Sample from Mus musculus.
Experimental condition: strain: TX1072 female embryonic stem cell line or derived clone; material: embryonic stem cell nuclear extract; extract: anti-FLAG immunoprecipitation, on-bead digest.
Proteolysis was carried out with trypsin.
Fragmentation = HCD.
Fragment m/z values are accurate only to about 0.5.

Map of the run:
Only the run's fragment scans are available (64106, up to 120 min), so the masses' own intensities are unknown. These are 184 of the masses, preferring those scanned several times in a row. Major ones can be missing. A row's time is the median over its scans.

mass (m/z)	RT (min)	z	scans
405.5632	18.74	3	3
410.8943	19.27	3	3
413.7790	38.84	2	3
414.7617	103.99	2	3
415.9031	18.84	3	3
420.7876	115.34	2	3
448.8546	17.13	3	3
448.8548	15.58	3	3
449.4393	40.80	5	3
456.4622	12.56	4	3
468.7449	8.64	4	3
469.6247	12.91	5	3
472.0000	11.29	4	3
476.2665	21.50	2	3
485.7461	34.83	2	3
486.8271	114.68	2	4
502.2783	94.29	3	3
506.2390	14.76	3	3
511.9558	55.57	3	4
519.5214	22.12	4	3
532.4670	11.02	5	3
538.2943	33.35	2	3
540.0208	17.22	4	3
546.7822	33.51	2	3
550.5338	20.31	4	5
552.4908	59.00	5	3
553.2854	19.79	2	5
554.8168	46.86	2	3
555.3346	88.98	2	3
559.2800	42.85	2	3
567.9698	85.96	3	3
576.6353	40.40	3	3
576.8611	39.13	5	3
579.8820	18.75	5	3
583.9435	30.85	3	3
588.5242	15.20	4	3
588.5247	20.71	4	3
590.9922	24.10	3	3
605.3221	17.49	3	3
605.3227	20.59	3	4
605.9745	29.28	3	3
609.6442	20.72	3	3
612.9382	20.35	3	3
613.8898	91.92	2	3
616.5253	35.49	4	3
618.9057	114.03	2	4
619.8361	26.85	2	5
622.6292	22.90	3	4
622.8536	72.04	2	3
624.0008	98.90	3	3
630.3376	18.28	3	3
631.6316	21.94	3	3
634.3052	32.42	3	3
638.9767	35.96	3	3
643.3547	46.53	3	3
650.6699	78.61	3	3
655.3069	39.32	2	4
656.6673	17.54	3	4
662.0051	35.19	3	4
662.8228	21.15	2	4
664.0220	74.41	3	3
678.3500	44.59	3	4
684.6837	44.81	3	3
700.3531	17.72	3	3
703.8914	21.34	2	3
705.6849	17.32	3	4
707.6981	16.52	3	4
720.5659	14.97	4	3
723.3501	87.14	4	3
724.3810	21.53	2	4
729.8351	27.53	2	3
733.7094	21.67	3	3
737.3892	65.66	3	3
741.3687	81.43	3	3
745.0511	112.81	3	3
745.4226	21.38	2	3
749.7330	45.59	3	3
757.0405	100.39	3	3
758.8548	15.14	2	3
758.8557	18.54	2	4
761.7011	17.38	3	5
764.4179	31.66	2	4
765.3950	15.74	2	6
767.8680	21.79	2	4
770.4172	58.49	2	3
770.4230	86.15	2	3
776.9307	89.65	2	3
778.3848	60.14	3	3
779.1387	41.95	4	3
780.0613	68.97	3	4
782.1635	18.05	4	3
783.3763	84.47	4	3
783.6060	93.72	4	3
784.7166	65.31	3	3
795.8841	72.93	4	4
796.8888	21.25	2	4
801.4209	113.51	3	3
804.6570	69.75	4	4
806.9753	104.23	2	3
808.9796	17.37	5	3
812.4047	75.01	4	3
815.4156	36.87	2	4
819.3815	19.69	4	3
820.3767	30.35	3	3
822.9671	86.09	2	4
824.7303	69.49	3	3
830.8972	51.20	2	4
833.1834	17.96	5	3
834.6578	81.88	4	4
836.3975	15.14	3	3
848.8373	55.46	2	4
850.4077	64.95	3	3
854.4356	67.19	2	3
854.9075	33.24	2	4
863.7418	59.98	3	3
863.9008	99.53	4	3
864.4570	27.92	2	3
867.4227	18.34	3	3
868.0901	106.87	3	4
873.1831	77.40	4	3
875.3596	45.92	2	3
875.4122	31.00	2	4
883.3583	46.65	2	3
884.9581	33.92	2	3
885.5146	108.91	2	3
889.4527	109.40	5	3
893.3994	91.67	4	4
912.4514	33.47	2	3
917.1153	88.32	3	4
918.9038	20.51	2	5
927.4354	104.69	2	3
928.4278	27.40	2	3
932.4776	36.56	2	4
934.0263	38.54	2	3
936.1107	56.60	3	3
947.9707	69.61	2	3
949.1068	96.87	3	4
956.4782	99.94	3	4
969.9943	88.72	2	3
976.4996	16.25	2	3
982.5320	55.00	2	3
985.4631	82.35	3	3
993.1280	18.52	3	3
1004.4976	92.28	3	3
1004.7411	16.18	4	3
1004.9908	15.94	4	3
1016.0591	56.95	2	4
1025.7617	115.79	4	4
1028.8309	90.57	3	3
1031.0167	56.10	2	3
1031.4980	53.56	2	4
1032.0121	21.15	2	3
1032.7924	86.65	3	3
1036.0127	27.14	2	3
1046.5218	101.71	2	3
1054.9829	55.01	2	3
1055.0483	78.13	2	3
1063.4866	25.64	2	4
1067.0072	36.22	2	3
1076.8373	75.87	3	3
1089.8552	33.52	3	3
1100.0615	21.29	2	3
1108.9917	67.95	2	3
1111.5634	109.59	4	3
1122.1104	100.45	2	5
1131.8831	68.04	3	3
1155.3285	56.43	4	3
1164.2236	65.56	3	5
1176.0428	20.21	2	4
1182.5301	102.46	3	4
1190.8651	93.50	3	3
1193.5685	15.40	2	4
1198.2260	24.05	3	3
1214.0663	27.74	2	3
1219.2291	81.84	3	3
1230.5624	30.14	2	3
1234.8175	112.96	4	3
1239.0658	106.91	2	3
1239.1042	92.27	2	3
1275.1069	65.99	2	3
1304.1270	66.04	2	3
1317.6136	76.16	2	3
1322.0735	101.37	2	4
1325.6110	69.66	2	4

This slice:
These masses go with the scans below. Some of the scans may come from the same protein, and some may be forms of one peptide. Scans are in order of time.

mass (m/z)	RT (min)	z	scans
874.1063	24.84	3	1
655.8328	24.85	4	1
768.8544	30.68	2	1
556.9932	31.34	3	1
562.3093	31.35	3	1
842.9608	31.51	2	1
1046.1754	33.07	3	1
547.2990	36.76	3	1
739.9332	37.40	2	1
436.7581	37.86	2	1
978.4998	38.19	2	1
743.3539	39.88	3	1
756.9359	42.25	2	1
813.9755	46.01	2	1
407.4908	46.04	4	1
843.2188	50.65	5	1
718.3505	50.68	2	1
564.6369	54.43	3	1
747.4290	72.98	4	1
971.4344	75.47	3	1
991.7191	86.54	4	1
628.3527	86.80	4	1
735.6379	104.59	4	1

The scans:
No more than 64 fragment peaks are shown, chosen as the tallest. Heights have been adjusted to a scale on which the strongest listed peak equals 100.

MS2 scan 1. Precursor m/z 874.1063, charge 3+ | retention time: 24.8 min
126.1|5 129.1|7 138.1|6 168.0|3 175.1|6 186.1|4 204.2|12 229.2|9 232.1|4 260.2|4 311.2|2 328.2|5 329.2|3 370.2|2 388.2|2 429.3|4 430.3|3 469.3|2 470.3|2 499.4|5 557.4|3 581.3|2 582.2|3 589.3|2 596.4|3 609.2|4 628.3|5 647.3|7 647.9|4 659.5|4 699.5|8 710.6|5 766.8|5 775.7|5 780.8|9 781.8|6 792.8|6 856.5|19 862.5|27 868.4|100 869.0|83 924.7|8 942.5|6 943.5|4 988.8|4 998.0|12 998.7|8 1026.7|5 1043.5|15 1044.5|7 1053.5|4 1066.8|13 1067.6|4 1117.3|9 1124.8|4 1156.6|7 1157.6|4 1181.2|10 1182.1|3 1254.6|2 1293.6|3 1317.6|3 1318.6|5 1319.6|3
Candidates:
#1 QMQTHFLALKEHLTNEAATGSHR (prob. 99%)
Assigned peaks:
* 175.1 = y1
* 557.4 = y5
* 628.3 = y6
* 699.5 = y7
* 942.5 = y9
* 1043.5 = y10
* 1156.6 = y11
* 1293.6 = y12
* 647.3 = y12²⁺
* 924.7 = y17²⁺
* 998.0 = y18²⁺
* 1066.8 = y19²⁺
* 1117.3 = y20²⁺
* 1181.2 = y21²⁺
* 260.2 = b2
* 388.2 = b3
* 370.2 = b3-H2O
* 609.2 = b5-NH3
* 1053.5 = b9-NH3
* 232.1 = a2
* 780.8 = b13-H2O²⁺ or b13-NH3²⁺
* 943.5 = y9+i
* 1044.5 = y10+i
* 1157.6 = y11+i

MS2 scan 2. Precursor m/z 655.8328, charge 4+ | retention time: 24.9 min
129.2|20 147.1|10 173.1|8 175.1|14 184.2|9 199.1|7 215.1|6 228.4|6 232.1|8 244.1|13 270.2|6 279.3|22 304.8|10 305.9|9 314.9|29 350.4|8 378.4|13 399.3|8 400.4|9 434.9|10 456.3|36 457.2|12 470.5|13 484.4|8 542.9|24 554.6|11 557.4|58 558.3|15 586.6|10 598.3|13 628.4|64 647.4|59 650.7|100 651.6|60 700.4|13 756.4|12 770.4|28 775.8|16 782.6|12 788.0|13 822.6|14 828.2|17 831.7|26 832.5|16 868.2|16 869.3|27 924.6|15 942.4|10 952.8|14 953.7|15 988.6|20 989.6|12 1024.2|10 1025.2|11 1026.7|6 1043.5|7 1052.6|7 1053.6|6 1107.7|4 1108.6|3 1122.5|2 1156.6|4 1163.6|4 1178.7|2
The same neutral mass as scan 1, in a different charge state and at about the same time. The peaks in common include scan 1's y1, y5, y6, y9, y10, y11, y12²⁺ and y17²⁺.
Candidates:
#1 QMQTHFLALKEHLTNEAATGSHR (prob. 99%)
Assigned peaks:
* 175.1 = y1
* 399.3 = y3
* 456.3 = y4
* 557.4 = y5
* 279.3 = y5²⁺
* 628.4 = y6
* 314.9 = y6²⁺
* 350.4 = y7²⁺
* 828.2 = y8
* 942.4 = y9
* 1043.5 = y10
* 1156.6 = y11
* 647.4 = y12²⁺
* 775.8 = y14²⁺
* 868.2 = y16²⁺
* 924.6 = y17²⁺
* 788.0 = y21³⁺
* 1026.7 = y10-NH3
* 756.4 = b6-NH3
* 1052.6 = b9-H2O
* 232.1 = a2
* 598.3 = a5 or b15³⁺
* 457.2 = y4+i
* 558.3 = y5+i

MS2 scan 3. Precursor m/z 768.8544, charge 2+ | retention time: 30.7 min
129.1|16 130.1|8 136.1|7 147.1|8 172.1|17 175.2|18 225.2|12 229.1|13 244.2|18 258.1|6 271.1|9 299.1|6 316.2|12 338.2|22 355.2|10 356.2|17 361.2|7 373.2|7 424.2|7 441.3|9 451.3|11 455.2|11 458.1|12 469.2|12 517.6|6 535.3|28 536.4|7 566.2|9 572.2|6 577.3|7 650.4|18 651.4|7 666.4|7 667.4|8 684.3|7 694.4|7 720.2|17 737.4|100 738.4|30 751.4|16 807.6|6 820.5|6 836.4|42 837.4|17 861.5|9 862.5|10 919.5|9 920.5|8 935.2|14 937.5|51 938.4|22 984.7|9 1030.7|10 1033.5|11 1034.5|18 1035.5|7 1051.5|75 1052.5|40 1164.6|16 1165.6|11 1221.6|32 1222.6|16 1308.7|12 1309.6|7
Candidates:
#1 NGGSGLNTVSDSSWR (prob. 99%)
Assigned peaks:
* 175.2 = y1
* 361.2 = y2
* 535.3 = y4
* 650.4 = y5
* 737.4 = y6
* 836.4 = y7
* 937.5 = y8
* 1051.5 = y9
* 1164.6 = y10
* 1221.6 = y11
* 1308.7 = y12
* 172.1 = b2
* 229.1 = b3
* 316.2 = b4
* 373.2 = b5
* 720.2 = y6-NH3
* 919.5 = y8-H2O
* 1033.5 = y9-H2O
* 1034.5 = y9-NH3
* 299.1 = b4-NH3
* 355.2 = b5-H2O
* 356.2 = b5-NH3
* 469.2 = b6-NH3
* 684.3 = b8-NH3
* 572.2 = a7
* 536.4 = y4+i
* 651.4 = y5+i
* 738.4 = y6+i
* 837.4 = y7+i
* 938.4 = y8+i
* 1035.5 = y9-NH3+i
* 1052.5 = y9+i
* 1165.6 = y10+i
* 1222.6 = y11+i
* 1309.6 = y12+i

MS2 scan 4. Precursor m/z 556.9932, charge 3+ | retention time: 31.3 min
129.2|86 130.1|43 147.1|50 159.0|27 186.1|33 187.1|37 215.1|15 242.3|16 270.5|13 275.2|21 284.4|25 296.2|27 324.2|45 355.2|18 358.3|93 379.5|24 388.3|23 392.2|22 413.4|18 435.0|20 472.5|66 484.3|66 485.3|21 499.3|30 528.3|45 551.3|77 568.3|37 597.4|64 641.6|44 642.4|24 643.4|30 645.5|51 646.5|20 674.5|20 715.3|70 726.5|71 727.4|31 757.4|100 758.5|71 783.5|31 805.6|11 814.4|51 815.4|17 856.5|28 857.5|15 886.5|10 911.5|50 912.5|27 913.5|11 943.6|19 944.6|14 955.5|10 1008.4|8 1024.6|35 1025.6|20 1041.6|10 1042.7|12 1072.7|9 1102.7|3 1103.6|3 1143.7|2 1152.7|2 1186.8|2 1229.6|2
Candidates:
#1 RVVELEGQLKELGAK (prob. 99%)
Assigned peaks:
* 147.1 = y1
* 275.2 = y3
* 388.3 = y4
* 645.5 = y6
* 886.5 = y8
* 296.2 = y8³⁺
* 943.6 = y9
* 472.5 = y9²⁺
* 1072.7 = y10
* 358.3 = y10³⁺
* 757.4 = y14²⁺
* 355.2 = b3
* 484.3 = b4
* 597.4 = b5
* 783.5 = b7
* 392.2 = b7²⁺
* 911.5 = b8
* 1024.6 = b9
* 1152.7 = b10
* 641.6 = b11²⁺
* 435.0 = y8-H2O²⁺
* 129.2 = a1 or y1-H2O
* 726.5 = b6 or b13²⁺
* 551.3 = parent-H2O³⁺
* 485.3 = b4+i
* 646.5 = y6+i
* 912.5 = b8+i
* 944.6 = y9+i
* 1025.6 = b9+i

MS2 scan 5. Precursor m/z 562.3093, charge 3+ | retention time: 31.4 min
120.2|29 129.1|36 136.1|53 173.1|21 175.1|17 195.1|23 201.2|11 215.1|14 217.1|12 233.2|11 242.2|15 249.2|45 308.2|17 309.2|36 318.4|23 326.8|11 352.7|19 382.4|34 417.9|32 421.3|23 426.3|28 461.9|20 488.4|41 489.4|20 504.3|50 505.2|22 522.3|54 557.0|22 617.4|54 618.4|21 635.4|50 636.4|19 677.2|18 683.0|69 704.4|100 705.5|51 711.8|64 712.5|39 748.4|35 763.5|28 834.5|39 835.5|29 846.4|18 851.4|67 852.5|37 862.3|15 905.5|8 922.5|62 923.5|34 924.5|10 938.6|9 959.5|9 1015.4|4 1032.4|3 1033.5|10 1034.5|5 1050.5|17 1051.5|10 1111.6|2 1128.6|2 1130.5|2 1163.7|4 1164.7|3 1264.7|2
Candidates:
#1 HGIITLQAFSEANRK (prob. 99%)
Assigned peaks:
* 488.4 = y4
* 617.4 = y5
* 704.4 = y6
* 352.7 = y6²⁺
* 851.4 = y7
* 426.3 = y7²⁺
* 922.5 = y8
* 461.9 = y8²⁺
* 1050.5 = y9
* 1163.7 = y10
* 1264.7 = y11
* 195.1 = b2
* 308.2 = b3
* 421.3 = b4
* 522.3 = b5
* 635.4 = b6
* 318.4 = b6²⁺
* 763.5 = b7
* 382.4 = b7²⁺
* 834.5 = b8
* 417.9 = b8²⁺
* 129.1 = y1-H2O
* 905.5 = y8-NH3
* 1032.4 = y9-H2O
* 504.3 = b5-H2O
* 683.0 = b13-H2O²⁺
* 120.2 = immonium F
* 505.2 = b5-H2O+i
* 618.4 = y5+i
* 636.4 = b6+i
* 705.5 = y6+i
* 852.5 = y7+i
* 923.5 = y8+i
* 1051.5 = y9+i
* 1164.7 = y10+i

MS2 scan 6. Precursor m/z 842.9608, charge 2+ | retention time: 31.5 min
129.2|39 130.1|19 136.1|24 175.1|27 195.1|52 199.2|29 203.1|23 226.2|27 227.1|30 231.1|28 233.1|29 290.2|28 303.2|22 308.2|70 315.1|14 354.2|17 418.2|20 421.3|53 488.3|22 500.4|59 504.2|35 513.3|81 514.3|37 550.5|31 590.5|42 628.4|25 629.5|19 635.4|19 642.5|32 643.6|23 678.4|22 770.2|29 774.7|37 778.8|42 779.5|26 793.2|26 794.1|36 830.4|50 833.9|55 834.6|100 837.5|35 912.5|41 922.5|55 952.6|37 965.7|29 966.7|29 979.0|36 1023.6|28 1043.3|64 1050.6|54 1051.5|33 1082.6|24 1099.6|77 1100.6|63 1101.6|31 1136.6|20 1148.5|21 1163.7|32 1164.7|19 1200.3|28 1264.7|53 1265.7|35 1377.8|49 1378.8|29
Same neutral mass as scan 5, at another charge and at about the same time. Recurring here: scan 5's b3, b4, b6, y4, y8, y9, y10 and y11.
Candidates:
#1 HGIITLQAFSEANRK (prob. 99%)
Assigned peaks:
* 303.2 = y2
* 488.3 = y4
* 922.5 = y8
* 1050.6 = y9
* 1163.7 = y10
* 1264.7 = y11
* 1377.8 = y12
* 774.7 = y14²⁺
* 195.1 = b2
* 308.2 = b3
* 421.3 = b4
* 635.4 = b6
* 770.2 = b14²⁺
* 129.2 = y1-H2O
* 290.2 = b3-H2O
* 833.9 = parent-H2O²⁺
* 1051.5 = y9+i
* 1164.7 = y10+i
* 1265.7 = y11+i
* 1378.8 = y12+i

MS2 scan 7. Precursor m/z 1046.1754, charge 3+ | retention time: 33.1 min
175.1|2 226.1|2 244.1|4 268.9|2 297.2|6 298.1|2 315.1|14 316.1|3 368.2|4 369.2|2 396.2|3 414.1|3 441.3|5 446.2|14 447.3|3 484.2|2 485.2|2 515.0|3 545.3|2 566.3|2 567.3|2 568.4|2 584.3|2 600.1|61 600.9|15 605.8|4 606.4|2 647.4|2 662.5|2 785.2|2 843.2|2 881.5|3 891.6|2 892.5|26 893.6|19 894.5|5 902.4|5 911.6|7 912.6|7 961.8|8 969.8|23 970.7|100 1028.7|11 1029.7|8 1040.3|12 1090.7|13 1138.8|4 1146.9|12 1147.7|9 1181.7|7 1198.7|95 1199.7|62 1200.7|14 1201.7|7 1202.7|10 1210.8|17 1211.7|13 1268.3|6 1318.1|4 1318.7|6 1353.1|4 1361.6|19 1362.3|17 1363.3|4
Candidates:
#1 ENAVSTLQLN[Deamidated]SSSTNHQLPSDHQTVPSSR picked at isotope +1 (prob. 45%)
#2 ENAVSTLQLNSSSTN[Deamidated]HQLPSDHQTVPSSR picked at isotope +1 (prob. 20%)
#3 ENAVSTLQLNSSSTNHQLPSDHQTVPSSR picked at isotope +2 (prob. 10%)
#4 ENAVSTLQLNSSSTNHQ[Deamidated]LPSDHQTVPSSR picked at isotope +1 (prob. 5%)
#5 another sequence or form (prob. 20%)
Assigned peaks (top candidate):
* 446.2 = y4
* 545.3 = y5
* 911.6 = y8
* 605.8 = y11²⁺
* 662.5 = y12²⁺
* 1090.7 = y20²⁺
* 1146.9 = y21²⁺
* 1318.1 = y24²⁺
* 1361.6 = y25²⁺
* 315.1 = b3
* 414.1 = b4
* 1181.7 = b22²⁺
* 226.1 = b2-H2O
* 297.2 = b3-H2O
* 396.2 = b4-H2O
* 484.2 = b5-NH3
* 584.3 = b6-H2O
* 1210.8 = y11 or y22²⁺
* 447.3 = y4+i

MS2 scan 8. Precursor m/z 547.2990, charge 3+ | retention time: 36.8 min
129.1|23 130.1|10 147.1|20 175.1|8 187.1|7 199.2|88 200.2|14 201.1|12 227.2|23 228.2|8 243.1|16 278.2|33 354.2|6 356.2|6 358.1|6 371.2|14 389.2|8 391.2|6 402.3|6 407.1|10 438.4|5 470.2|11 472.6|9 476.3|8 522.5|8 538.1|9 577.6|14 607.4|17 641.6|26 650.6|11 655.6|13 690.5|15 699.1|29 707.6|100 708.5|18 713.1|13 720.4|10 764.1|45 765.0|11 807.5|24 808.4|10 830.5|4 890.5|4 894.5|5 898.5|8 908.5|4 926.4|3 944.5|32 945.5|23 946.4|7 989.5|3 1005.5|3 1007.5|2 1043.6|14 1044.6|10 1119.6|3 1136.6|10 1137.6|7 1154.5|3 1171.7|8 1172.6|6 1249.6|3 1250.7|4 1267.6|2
Candidates:
#1 LLNQQVHSLTVEMK (prob. 99%)
Assigned peaks:
* 147.1 = y1
* 278.2 = y2
* 407.1 = y3
* 607.4 = y5
* 720.4 = y6
* 807.5 = y7
* 944.5 = y8
* 1043.6 = y9
* 522.5 = y9²⁺
* 1171.7 = y10
* 391.2 = y10³⁺
* 650.6 = y11²⁺
* 707.6 = y12²⁺
* 764.1 = y13²⁺
* 227.2 = b2
* 129.1 = y1-H2O
* 389.2 = y3-H2O
* 926.4 = y8-H2O
* 1154.5 = y10-NH3
* 641.6 = y11-H2O²⁺
* 199.2 = a2
* 808.4 = y7+i
* 945.5 = y8+i
* 1044.6 = y9+i
* 1172.6 = y10+i

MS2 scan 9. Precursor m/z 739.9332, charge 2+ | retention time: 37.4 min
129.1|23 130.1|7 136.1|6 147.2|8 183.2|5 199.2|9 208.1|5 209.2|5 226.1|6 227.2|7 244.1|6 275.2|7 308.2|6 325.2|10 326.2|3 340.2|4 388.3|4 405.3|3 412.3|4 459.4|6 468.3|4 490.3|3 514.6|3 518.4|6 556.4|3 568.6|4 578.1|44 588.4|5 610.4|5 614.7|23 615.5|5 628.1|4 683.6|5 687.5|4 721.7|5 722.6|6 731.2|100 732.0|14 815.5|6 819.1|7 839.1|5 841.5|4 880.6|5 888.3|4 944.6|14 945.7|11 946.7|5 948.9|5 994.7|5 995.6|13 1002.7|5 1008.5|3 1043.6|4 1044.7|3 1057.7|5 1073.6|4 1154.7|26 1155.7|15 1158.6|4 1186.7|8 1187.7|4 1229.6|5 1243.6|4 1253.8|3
Candidates:
#1 QPVPLEQVEALKK (prob. 99%)
Assigned peaks:
* 147.2 = y1
* 275.2 = y2
* 388.3 = y3
* 459.4 = y4
* 588.4 = y5
* 687.5 = y6
* 815.5 = y7
* 944.6 = y8
* 1057.7 = y9
* 1154.7 = y10
* 578.1 = y10²⁺
* 1253.8 = y11
* 226.1 = b2
* 325.2 = b3
* 129.1 = y1-H2O
* 208.1 = b2-H2O
* 209.2 = b2-NH3
* 308.2 = b3-NH3
* 405.3 = b4-NH3
* 518.4 = b5-NH3
* 1073.6 = b10-H2O
* 1186.7 = b11-H2O
* 731.2 = parent-H2O²⁺
* 1155.7 = y10+i

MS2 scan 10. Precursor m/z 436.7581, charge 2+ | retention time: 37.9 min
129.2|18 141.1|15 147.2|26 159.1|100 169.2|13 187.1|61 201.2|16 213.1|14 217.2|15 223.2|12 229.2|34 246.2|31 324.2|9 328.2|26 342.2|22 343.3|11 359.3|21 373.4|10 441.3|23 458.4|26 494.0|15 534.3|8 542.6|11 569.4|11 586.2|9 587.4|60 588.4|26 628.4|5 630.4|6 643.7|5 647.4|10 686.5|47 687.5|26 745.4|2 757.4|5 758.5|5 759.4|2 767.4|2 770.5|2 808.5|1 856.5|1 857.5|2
Candidates:
#1 DAVEVLVK (prob. 99%)
Assigned peaks:
* 147.2 = y1
* 246.2 = y2
* 359.3 = y3
* 458.4 = y4
* 587.4 = y5
* 686.5 = y6
* 757.4 = y7
* 187.1 = b2
* 129.2 = y1-H2O
* 342.2 = y3-NH3
* 441.3 = y4-NH3
* 569.4 = y5-H2O
* 169.2 = b2-H2O
* 159.1 = a2
* 588.4 = y5+i
* 687.5 = y6+i

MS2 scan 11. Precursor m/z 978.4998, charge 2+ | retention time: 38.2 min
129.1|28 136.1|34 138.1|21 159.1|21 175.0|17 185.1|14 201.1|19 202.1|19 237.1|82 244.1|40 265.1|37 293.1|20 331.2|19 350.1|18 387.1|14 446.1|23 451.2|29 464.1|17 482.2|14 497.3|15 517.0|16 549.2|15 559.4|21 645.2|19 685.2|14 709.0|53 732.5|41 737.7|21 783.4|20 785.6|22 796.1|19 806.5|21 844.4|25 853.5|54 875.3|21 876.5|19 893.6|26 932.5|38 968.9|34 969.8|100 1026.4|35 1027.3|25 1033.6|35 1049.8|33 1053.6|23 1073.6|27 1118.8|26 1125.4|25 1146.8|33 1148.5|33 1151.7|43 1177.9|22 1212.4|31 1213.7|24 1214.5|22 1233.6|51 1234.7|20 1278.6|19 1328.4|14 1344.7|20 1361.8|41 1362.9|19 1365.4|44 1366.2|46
Candidates:
#1 SYSGSIQSLTSIGSKESPK (prob. 99%)
Assigned peaks:
* 244.1 = y2
* 331.2 = y3
* 732.5 = y7
* 932.5 = y9
* 1033.6 = y10
* 1146.8 = y11
* 1233.6 = y12
* 1361.8 = y13
* 853.5 = y17²⁺
* 482.2 = b5
* 129.1 = y1-H2O
* 1344.7 = y13-NH3
* 464.1 = b5-H2O
* 969.8 = parent-H2O²⁺
* 136.1 = immonium Y
* 1234.7 = y12+i
* 1362.9 = y13+i

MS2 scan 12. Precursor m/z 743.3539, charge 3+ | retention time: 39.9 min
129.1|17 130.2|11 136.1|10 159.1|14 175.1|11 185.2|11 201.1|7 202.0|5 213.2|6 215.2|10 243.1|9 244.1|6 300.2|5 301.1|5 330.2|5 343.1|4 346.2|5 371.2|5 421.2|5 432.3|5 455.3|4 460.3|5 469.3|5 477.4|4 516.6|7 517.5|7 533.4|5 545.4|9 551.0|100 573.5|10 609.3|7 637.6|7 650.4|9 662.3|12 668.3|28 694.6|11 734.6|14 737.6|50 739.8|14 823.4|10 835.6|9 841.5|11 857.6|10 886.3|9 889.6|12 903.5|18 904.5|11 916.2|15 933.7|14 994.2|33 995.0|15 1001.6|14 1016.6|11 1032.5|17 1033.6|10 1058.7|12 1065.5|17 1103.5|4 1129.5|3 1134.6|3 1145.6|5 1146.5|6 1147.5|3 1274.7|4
Candidates:
#1 EPHSFQDLEIENEDLREK (prob. 99%)
Assigned peaks:
* 432.3 = y3
* 545.4 = y4
* 903.5 = y7
* 1032.5 = y8
* 1145.6 = y9
* 573.5 = y9²⁺
* 1274.7 = y10
* 694.6 = y11²⁺
* 889.6 = y14²⁺
* 1001.6 = y16²⁺
* 668.3 = y16³⁺
* 841.5 = b7
* 421.2 = b7²⁺
* 129.1 = y1-H2O
* 346.2 = b3-H2O
* 823.4 = b7-H2O
* 1065.5 = b9-H2O
* 533.4 = b9-H2O²⁺
* 737.6 = parent-H2O³⁺
* 904.5 = y7+i
* 1033.6 = y8+i

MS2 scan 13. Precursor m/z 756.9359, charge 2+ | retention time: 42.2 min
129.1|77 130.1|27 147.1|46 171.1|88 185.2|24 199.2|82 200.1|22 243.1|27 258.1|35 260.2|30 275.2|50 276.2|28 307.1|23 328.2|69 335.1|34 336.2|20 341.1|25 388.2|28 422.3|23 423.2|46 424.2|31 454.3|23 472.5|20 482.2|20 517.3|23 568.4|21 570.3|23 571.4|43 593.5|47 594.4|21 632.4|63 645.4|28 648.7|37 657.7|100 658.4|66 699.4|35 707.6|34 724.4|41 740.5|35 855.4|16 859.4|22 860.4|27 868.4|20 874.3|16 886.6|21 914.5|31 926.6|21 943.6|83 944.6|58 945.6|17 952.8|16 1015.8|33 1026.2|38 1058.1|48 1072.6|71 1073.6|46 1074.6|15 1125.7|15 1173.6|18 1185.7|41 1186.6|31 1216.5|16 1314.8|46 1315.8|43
Against scan 4, the neutral mass is about 156.10 Da lighter. Recurring here: that scan's y1, y3, y4, y6, y8, y9, y9²⁺ and y10. Shifted by that mass: scan 4's b3 to 199.2 (b2 here), b4 to 328.2 (b3 here), b9 to 868.4 (b8 here).
Candidates:
#1 VVELEGQLKELGAK (prob. 99%)
Assigned peaks:
* 147.1 = y1
* 275.2 = y3
* 388.2 = y4
* 517.3 = y5
* 645.4 = y6
* 886.6 = y8
* 943.6 = y9
* 472.5 = y9²⁺
* 1072.6 = y10
* 1185.7 = y11
* 593.5 = y11²⁺
* 1314.8 = y12
* 707.6 = y13²⁺
* 199.2 = b2
* 328.2 = b3
* 570.3 = b5
* 868.4 = b8
* 1125.7 = b10
* 129.1 = y1-H2O
* 926.6 = y9-NH3
* 423.2 = b4-H2O
* 171.1 = a2
* 944.6 = y9+i
* 1073.6 = y10+i
* 1186.6 = y11+i
* 1315.8 = y12+i

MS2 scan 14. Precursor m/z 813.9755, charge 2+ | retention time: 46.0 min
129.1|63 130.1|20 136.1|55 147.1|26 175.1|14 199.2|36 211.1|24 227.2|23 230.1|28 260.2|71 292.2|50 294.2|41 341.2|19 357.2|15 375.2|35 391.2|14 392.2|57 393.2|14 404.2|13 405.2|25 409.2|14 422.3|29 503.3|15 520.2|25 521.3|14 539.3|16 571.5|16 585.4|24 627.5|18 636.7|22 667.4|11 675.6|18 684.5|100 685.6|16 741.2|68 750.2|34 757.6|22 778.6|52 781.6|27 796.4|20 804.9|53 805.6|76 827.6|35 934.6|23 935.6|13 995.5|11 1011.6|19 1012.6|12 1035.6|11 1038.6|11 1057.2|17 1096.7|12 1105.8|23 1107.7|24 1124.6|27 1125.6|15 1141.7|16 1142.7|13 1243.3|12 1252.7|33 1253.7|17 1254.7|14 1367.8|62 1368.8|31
Candidates:
#1 IIEELREQLKDLK (prob. 99%)
Assigned peaks:
* 147.1 = y1
* 260.2 = y2
* 375.2 = y3
* 503.3 = y4
* 1142.7 = y9
* 757.6 = y12²⁺
* 227.2 = b2
* 1011.6 = b8
* 1124.6 = b9
* 1252.7 = b10
* 1367.8 = b11
* 684.5 = b11²⁺
* 741.2 = b12²⁺
* 129.1 = y1-H2O
* 357.2 = y3-H2O
* 199.2 = a2
* 804.9 = parent-H2O²⁺
* 1368.8 = b11+i

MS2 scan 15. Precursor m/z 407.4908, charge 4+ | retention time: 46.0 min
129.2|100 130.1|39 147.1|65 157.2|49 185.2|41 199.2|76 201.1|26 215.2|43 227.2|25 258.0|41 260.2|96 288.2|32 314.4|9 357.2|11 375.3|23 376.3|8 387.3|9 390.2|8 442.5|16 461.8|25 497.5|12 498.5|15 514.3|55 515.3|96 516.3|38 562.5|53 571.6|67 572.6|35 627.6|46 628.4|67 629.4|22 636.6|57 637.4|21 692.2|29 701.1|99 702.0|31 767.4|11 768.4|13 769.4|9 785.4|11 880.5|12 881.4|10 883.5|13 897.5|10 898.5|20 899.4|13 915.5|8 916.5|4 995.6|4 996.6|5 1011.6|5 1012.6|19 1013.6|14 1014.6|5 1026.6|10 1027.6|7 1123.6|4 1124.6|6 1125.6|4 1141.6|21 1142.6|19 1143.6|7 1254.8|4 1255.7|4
Same neutral mass as scan 14, at another charge and at about the same time. The peaks in common include that scan's b2, b8, b9, y1, y2 and y3.
Candidates:
#1 IIEELREQLKDLK (prob. 99%)
Assigned peaks:
* 147.1 = y1
* 260.2 = y2
* 375.3 = y3
* 515.3 = y8²⁺
* 571.6 = y9²⁺
* 636.6 = y10²⁺
* 701.1 = y11²⁺
* 227.2 = b2
* 883.5 = b7
* 442.5 = b7²⁺
* 1011.6 = b8
* 1124.6 = b9
* 129.2 = y1-H2O
* 357.2 = y3-H2O
* 1012.6 = y8-NH3
* 1254.8 = y10-NH3
* 497.5 = b8-H2O²⁺
* 199.2 = a2
* 376.3 = y3+i
* 1013.6 = y8-NH3+i
* 1255.7 = y10-NH3+i

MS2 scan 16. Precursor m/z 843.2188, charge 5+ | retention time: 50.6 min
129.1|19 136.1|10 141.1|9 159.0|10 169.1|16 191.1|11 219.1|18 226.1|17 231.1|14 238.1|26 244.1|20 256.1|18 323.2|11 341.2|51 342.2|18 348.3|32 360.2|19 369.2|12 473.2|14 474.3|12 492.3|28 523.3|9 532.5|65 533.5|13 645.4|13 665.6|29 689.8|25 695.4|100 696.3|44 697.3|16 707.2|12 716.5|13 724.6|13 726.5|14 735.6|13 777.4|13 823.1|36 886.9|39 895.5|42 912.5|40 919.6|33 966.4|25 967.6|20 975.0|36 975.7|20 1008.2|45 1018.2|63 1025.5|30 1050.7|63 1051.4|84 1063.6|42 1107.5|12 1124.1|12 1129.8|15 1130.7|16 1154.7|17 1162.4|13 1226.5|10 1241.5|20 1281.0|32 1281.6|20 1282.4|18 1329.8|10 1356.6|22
Candidates:
#1 TEELKPQVEEKHLEELEEKSAT[Phospho]PPPAEPASLPQEPPK (prob. 30%)
#2 TEELKPQVEEKHLEELEEKS[Phospho]ATPPPAEPASLPQEPPK (prob. 25%)
#3 another sequence or form (prob. 45%)
Assigned peaks (top candidate):
* 244.1 = y2
* 341.2 = y3
* 695.4 = y6
* 348.3 = y6²⁺
* 895.5 = y8
* 966.4 = y9
* 1063.6 = y10
* 532.5 = y10²⁺
* 231.1 = b2
* 360.2 = b3
* 473.2 = b4
* 1329.8 = b22²⁺
* 1050.7 = b27³⁺
* 129.1 = y1-H2O
* 323.2 = y3-H2O
* 1281.0 = b22-H3PO4²⁺
* 975.0 = b26-H3PO4³⁺
* 1018.2 = b27-H3PO4³⁺
* 886.9 = b22³⁺ or b23-H3PO4³⁺
* 696.3 = y6+i
* 967.6 = y9+i

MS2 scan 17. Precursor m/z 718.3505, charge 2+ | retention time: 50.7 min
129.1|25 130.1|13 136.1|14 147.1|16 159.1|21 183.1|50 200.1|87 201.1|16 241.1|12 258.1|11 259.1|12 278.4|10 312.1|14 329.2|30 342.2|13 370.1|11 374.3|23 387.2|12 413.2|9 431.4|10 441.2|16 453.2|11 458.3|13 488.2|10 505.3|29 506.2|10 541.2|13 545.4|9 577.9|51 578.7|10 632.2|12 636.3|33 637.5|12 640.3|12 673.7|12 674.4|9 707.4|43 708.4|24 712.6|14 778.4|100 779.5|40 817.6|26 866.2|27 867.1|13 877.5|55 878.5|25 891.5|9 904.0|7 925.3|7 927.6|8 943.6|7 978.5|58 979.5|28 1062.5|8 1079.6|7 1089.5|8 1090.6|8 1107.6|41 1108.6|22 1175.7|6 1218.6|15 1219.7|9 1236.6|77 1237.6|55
Candidates:
#1 AQEETVAAMMNIK (prob. 99%)
Assigned peaks:
* 147.1 = y1
* 374.3 = y3
* 505.3 = y4
* 636.3 = y5
* 707.4 = y6
* 778.4 = y7
* 877.5 = y8
* 978.5 = y9
* 1107.6 = y10
* 1236.6 = y11
* 200.1 = b2
* 329.2 = b3
* 458.3 = b4
* 1062.5 = b10
* 129.1 = y1-H2O
* 488.2 = y4-NH3
* 1089.5 = y10-H2O
* 1218.6 = y11-H2O
* 183.1 = b2-NH3
* 312.1 = b3-NH3
* 441.2 = b4-NH3
* 541.2 = b5-H2O
* 640.3 = b6-H2O
* 506.2 = y4+i
* 637.5 = y5+i
* 708.4 = y6+i
* 779.5 = y7+i
* 878.5 = y8+i
* 979.5 = y9+i
* 1108.6 = y10+i
* 1219.7 = y11-H2O+i
* 1237.6 = y11+i

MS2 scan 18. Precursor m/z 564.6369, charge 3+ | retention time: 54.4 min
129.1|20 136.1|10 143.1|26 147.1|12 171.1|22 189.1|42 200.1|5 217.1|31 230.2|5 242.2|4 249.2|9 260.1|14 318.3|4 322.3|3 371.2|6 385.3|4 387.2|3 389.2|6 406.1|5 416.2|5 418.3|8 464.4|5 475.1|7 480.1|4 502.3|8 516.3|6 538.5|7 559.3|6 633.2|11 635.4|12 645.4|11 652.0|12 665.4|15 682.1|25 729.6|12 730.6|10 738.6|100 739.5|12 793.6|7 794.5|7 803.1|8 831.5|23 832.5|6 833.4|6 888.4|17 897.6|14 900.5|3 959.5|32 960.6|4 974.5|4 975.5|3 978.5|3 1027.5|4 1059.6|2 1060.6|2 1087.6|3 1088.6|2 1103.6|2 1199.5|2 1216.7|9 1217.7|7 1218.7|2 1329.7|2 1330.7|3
Candidates:
#1 SELDRINAQYLELK (prob. 99%)
Assigned peaks:
* 147.1 = y1
* 260.1 = y2
* 389.2 = y3
* 502.3 = y4
* 665.4 = y5
* 793.6 = y6
* 978.5 = y8
* 682.1 = y11²⁺
* 738.6 = y12²⁺
* 803.1 = y13²⁺
* 217.1 = b2
* 1027.5 = b9
* 129.1 = y1-H2O
* 242.2 = y2-H2O
* 371.2 = y3-H2O
* 729.6 = y12-H2O²⁺
* 189.1 = a2
* 136.1 = immonium Y

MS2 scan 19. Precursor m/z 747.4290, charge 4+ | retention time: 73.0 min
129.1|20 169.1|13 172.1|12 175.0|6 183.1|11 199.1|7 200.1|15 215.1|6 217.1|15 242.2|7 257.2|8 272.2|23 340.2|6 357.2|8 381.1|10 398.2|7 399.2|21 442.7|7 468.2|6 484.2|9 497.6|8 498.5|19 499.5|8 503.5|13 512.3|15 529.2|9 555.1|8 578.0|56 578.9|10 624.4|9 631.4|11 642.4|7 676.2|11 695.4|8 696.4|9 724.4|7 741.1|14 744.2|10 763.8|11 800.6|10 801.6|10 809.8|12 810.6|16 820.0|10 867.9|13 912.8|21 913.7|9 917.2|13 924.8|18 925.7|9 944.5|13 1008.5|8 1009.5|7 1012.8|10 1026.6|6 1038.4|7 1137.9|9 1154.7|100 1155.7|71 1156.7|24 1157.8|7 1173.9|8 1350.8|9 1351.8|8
Against scan 9, this peptide measures about 1507.84 Da heavier. The peaks in common include that scan's y8, y10 and y10²⁺.
Candidates:
#1 QASEILAAQNLLQKQPVPLEQVEALKK (prob. 99%)
Assigned peaks:
* 944.5 = y8
* 1154.7 = y10
* 578.0 = y10²⁺
* 1350.8 = y12
* 676.2 = y12²⁺
* 924.8 = y16²⁺
* 1038.4 = y18²⁺
* 1137.9 = y20²⁺
* 200.1 = b2
* 529.2 = b5
* 642.4 = b6
* 1026.6 = b10
* 917.2 = b17²⁺
* 129.1 = y1-H2O
* 257.2 = y2-H2O
* 183.1 = b2-NH3
* 398.2 = b4-H2O
* 399.2 = b4-NH3
* 512.3 = b5-NH3
* 624.4 = b6-H2O
* 695.4 = b7-H2O
* 696.4 = b7-NH3
* 1008.5 = b10-H2O
* 172.1 = a2
* 867.9 = y15²⁺ or b16²⁺
* 1155.7 = y10+i
* 1351.8 = y12+i

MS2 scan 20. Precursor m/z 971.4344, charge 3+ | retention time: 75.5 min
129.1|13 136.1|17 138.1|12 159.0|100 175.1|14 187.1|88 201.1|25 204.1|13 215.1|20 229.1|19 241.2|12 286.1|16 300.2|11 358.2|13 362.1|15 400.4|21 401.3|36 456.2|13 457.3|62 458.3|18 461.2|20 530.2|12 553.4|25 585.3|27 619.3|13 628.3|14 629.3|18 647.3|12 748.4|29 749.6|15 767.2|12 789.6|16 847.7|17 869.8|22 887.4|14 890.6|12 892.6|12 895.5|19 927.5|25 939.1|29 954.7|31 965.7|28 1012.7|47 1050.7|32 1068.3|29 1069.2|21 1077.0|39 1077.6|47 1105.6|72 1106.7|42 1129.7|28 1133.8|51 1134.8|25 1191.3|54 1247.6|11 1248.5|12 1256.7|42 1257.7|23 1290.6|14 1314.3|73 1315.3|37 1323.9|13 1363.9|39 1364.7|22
Candidates:
#1 SVVDMDLEDTDDGDDNAPLFYQPGKR (prob. 99%)
Assigned peaks:
* 175.1 = y1
* 457.3 = y4
* 229.1 = y4²⁺
* 585.3 = y5
* 748.4 = y6
* 895.5 = y7
* 1105.6 = y9
* 1290.6 = y11
* 789.6 = y14²⁺
* 954.7 = y17²⁺
* 1012.7 = y18²⁺
* 1077.0 = y19²⁺
* 1133.8 = y20²⁺
* 1191.3 = y21²⁺
* 1256.7 = y22²⁺
* 1314.3 = y23²⁺
* 1363.9 = y24²⁺
* 187.1 = b2
* 286.1 = b3
* 401.3 = b4
* 647.3 = b6
* 1247.6 = y22-H2O²⁺
* 629.3 = b6-H2O
* 159.0 = a2
* 619.3 = a6
* 553.4 = y9²⁺ or b10²⁺
* 965.7 = parent-H2O³⁺
* 136.1 = immonium Y
* 458.3 = y4+i
* 749.6 = y6+i
* 1106.7 = y9+i

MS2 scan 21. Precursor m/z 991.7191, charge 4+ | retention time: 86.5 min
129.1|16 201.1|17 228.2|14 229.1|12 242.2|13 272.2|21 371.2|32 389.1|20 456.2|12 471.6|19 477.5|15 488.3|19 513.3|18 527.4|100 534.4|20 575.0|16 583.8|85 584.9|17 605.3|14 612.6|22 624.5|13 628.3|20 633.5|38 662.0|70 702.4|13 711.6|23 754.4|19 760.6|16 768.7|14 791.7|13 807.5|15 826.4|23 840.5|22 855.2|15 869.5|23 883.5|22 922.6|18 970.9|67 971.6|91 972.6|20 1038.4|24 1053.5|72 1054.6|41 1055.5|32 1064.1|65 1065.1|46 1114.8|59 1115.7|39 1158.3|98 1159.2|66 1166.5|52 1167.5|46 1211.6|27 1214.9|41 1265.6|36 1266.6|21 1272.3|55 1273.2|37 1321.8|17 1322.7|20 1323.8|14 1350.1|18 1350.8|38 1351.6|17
Candidates:
#1 VQAEHSESGQLVGVDLSTGEPMVAAEMGVWDNYCVKK (prob. 99%)
Assigned peaks:
* 754.4 = y6
* 869.5 = y7
* 1055.5 = y8
* 1211.6 = y10
* 807.5 = y14²⁺
* 922.6 = y16²⁺
* 1064.1 = y19²⁺
* 1114.8 = y20²⁺
* 1158.3 = y21²⁺
* 1214.9 = y22²⁺
* 1272.3 = y23²⁺
* 1321.8 = y24²⁺
* 1350.1 = y25²⁺
* 228.2 = b2
* 1053.5 = b10
* 527.4 = b10²⁺
* 1166.5 = b11
* 583.8 = b11²⁺
* 1265.6 = b12
* 633.5 = b12²⁺
* 1322.7 = b13
* 662.0 = b13²⁺
* 711.6 = b14²⁺
* 129.1 = y1-H2O
* 1054.6 = b10+i
* 1167.5 = b11+i
* 1266.6 = b12+i
* 1323.8 = b13+i

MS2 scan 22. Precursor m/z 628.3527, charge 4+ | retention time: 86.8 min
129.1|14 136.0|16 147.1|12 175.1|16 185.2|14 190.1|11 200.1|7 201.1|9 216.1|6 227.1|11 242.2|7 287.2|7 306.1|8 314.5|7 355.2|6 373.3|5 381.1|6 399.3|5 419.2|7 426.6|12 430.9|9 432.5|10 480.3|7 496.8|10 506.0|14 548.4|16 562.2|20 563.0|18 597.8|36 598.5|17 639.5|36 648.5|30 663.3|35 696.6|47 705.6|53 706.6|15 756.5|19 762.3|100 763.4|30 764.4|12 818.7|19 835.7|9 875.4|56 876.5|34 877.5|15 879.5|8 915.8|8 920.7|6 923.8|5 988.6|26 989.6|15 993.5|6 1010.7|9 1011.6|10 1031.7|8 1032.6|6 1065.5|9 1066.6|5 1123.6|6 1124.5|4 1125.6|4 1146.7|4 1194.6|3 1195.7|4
Candidates:
#1 KQLLHSCTVIATNILLVDEIMR (prob. 99%)
Assigned peaks:
* 175.1 = y1
* 306.1 = y2
* 419.2 = y3
* 548.4 = y4
* 663.3 = y5
* 875.4 = y7
* 988.6 = y8
* 129.1 = b2²⁺
* 242.2 = b4²⁺
* 1010.7 = b9
* 506.0 = b9²⁺
* 1123.6 = b10
* 562.2 = b10²⁺
* 1194.6 = b11
* 597.8 = b11²⁺
* 648.5 = b12²⁺
* 705.6 = b13²⁺
* 818.7 = b15²⁺
* 993.5 = b9-NH3
* 639.5 = b12-H2O²⁺
* 696.6 = b13-H2O²⁺
* 915.8 = b17-H2O²⁺
* 762.3 = y6 or b14²⁺
* 876.5 = y7+i
* 989.6 = y8+i
* 1124.5 = b10+i

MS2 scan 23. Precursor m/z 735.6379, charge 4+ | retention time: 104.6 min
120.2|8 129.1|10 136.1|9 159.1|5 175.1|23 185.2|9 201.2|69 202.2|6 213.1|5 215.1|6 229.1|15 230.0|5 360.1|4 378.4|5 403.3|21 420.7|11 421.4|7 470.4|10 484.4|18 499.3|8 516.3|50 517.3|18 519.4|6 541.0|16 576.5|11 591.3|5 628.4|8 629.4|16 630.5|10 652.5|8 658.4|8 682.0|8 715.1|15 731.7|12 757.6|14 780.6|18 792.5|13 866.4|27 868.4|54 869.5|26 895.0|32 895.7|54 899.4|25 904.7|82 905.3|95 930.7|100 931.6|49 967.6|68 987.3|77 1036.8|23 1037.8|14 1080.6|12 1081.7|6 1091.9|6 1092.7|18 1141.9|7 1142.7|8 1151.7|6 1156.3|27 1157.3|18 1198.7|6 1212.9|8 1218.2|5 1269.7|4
Candidates:
#1 DIDGRTPLVLATQM[Oxidation]CRPT[Dehydrated]ICQLLIDR (prob. 60%)
#2 DIDGRTPLVLAT[Dehydrated]QM[Oxidation]CRPTICQLLIDR (prob. 20%)
#3 another sequence or form (prob. 20%)
Assigned peaks (top candidate):
* 175.1 = y1
* 403.3 = y3
* 516.3 = y4
* 629.4 = y5
* 757.6 = y6
* 780.6 = y13²⁺
* 895.0 = y15²⁺
* 930.7 = y16²⁺
* 987.3 = y17²⁺
* 1036.8 = y18²⁺
* 1141.9 = y20²⁺
* 866.4 = y23³⁺
* 904.7 = y24³⁺
* 229.1 = b2
* 658.4 = b6
* 378.4 = b7²⁺
* 868.4 = b8
* 967.6 = b9
* 484.4 = b9²⁺
* 1080.6 = b10
* 541.0 = b10²⁺
* 1151.7 = b11
* 576.5 = b11²⁺
* 1156.3 = b21²⁺
* 1212.9 = b22²⁺
* 499.3 = y4-NH3
* 682.0 = b13-H2O²⁺
* 201.2 = a2
* 517.3 = y4+i
* 869.5 = b8+i
* 1081.7 = b10+i

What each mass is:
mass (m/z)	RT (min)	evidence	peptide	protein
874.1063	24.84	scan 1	QMQTHFLALKEHLTNEAATGSHR	Uaca
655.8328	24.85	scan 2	QMQTHFLALKEHLTNEAATGSHR	Uaca
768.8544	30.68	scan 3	NGGSGLNTVSDSSWR	Marchf7
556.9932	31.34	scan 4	RVVELEGQLKELGAK	Uaca
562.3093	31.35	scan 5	HGIITLQAFSEANRK	Arhgap42
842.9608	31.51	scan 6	HGIITLQAFSEANRK	Arhgap42
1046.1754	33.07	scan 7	ENAVSTLQLN[Deamidated]SSSTNHQLPSDHQTVPSSR picked at isotope +1 (only a guess)	Marchf7, if the peptide is right
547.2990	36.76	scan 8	LLNQQVHSLTVEMK	Uaca
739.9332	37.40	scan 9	QPVPLEQVEALKK	Uaca
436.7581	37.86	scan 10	DAVEVLVK	Uaca
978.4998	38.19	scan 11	SYSGSIQSLTSIGSKESPK	Arhgap42
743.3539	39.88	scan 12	EPHSFQDLEIENEDLREK	Uaca
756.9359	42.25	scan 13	VVELEGQLKELGAK	Uaca
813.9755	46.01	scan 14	IIEELREQLKDLK	Uaca
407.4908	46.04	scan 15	IIEELREQLKDLK	Uaca
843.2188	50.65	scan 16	TEELKPQVEEKHLEELEEKSAT[Phospho]PPPAEPASLPQEPPK (only a guess)	G3bp2, if the peptide is right
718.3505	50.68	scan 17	AQEETVAAMMNIK	Arhgap42
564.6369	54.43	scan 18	SELDRINAQYLELK	Haus4
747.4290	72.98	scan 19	QASEILAAQNLLQKQPVPLEQVEALKK	Uaca
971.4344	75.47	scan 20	SVVDMDLEDTDDGDDNAPLFYQPGKR	Ubr5
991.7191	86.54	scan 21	VQAEHSESGQLVGVDLSTGEPMVAAEMGVWDNYCVKK	Cct6a
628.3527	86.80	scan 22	KQLLHSCTVIATNILLVDEIMR	Cct6a
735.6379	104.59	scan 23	DIDGRTPLVLATQM[Oxidation]CRPT[Dehydrated]ICQLLIDR (uncertain)	Uaca, if the peptide is right

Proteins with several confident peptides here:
- Scans 1, 2, 4, 8, 9, 10, 12, 13, 14, 15 and 19: 9 peptides of Uveal autoantigen with coiled-coil domains and ankyrin repeats (Uaca, Q8CGB3). These scans cover residues 216-223, 297-314, 520-555, 613-627, 730-743 and 1098-1124 of its 1411 residues. Scan 23 may belong here too.
- Scans 5, 6, 11 and 17: 3 peptides of Rho GTPase-activating protein 42 (Arhgap42, B2RQE8). These scans cover residues 315-329, 509-521 and 716-734 of its 841 residues.
- Scans 21 and 22: 2 peptides of T-complex protein 1 subunit zeta (Cct6a, P80317). These scans cover residues 466-523 of its 531 residues.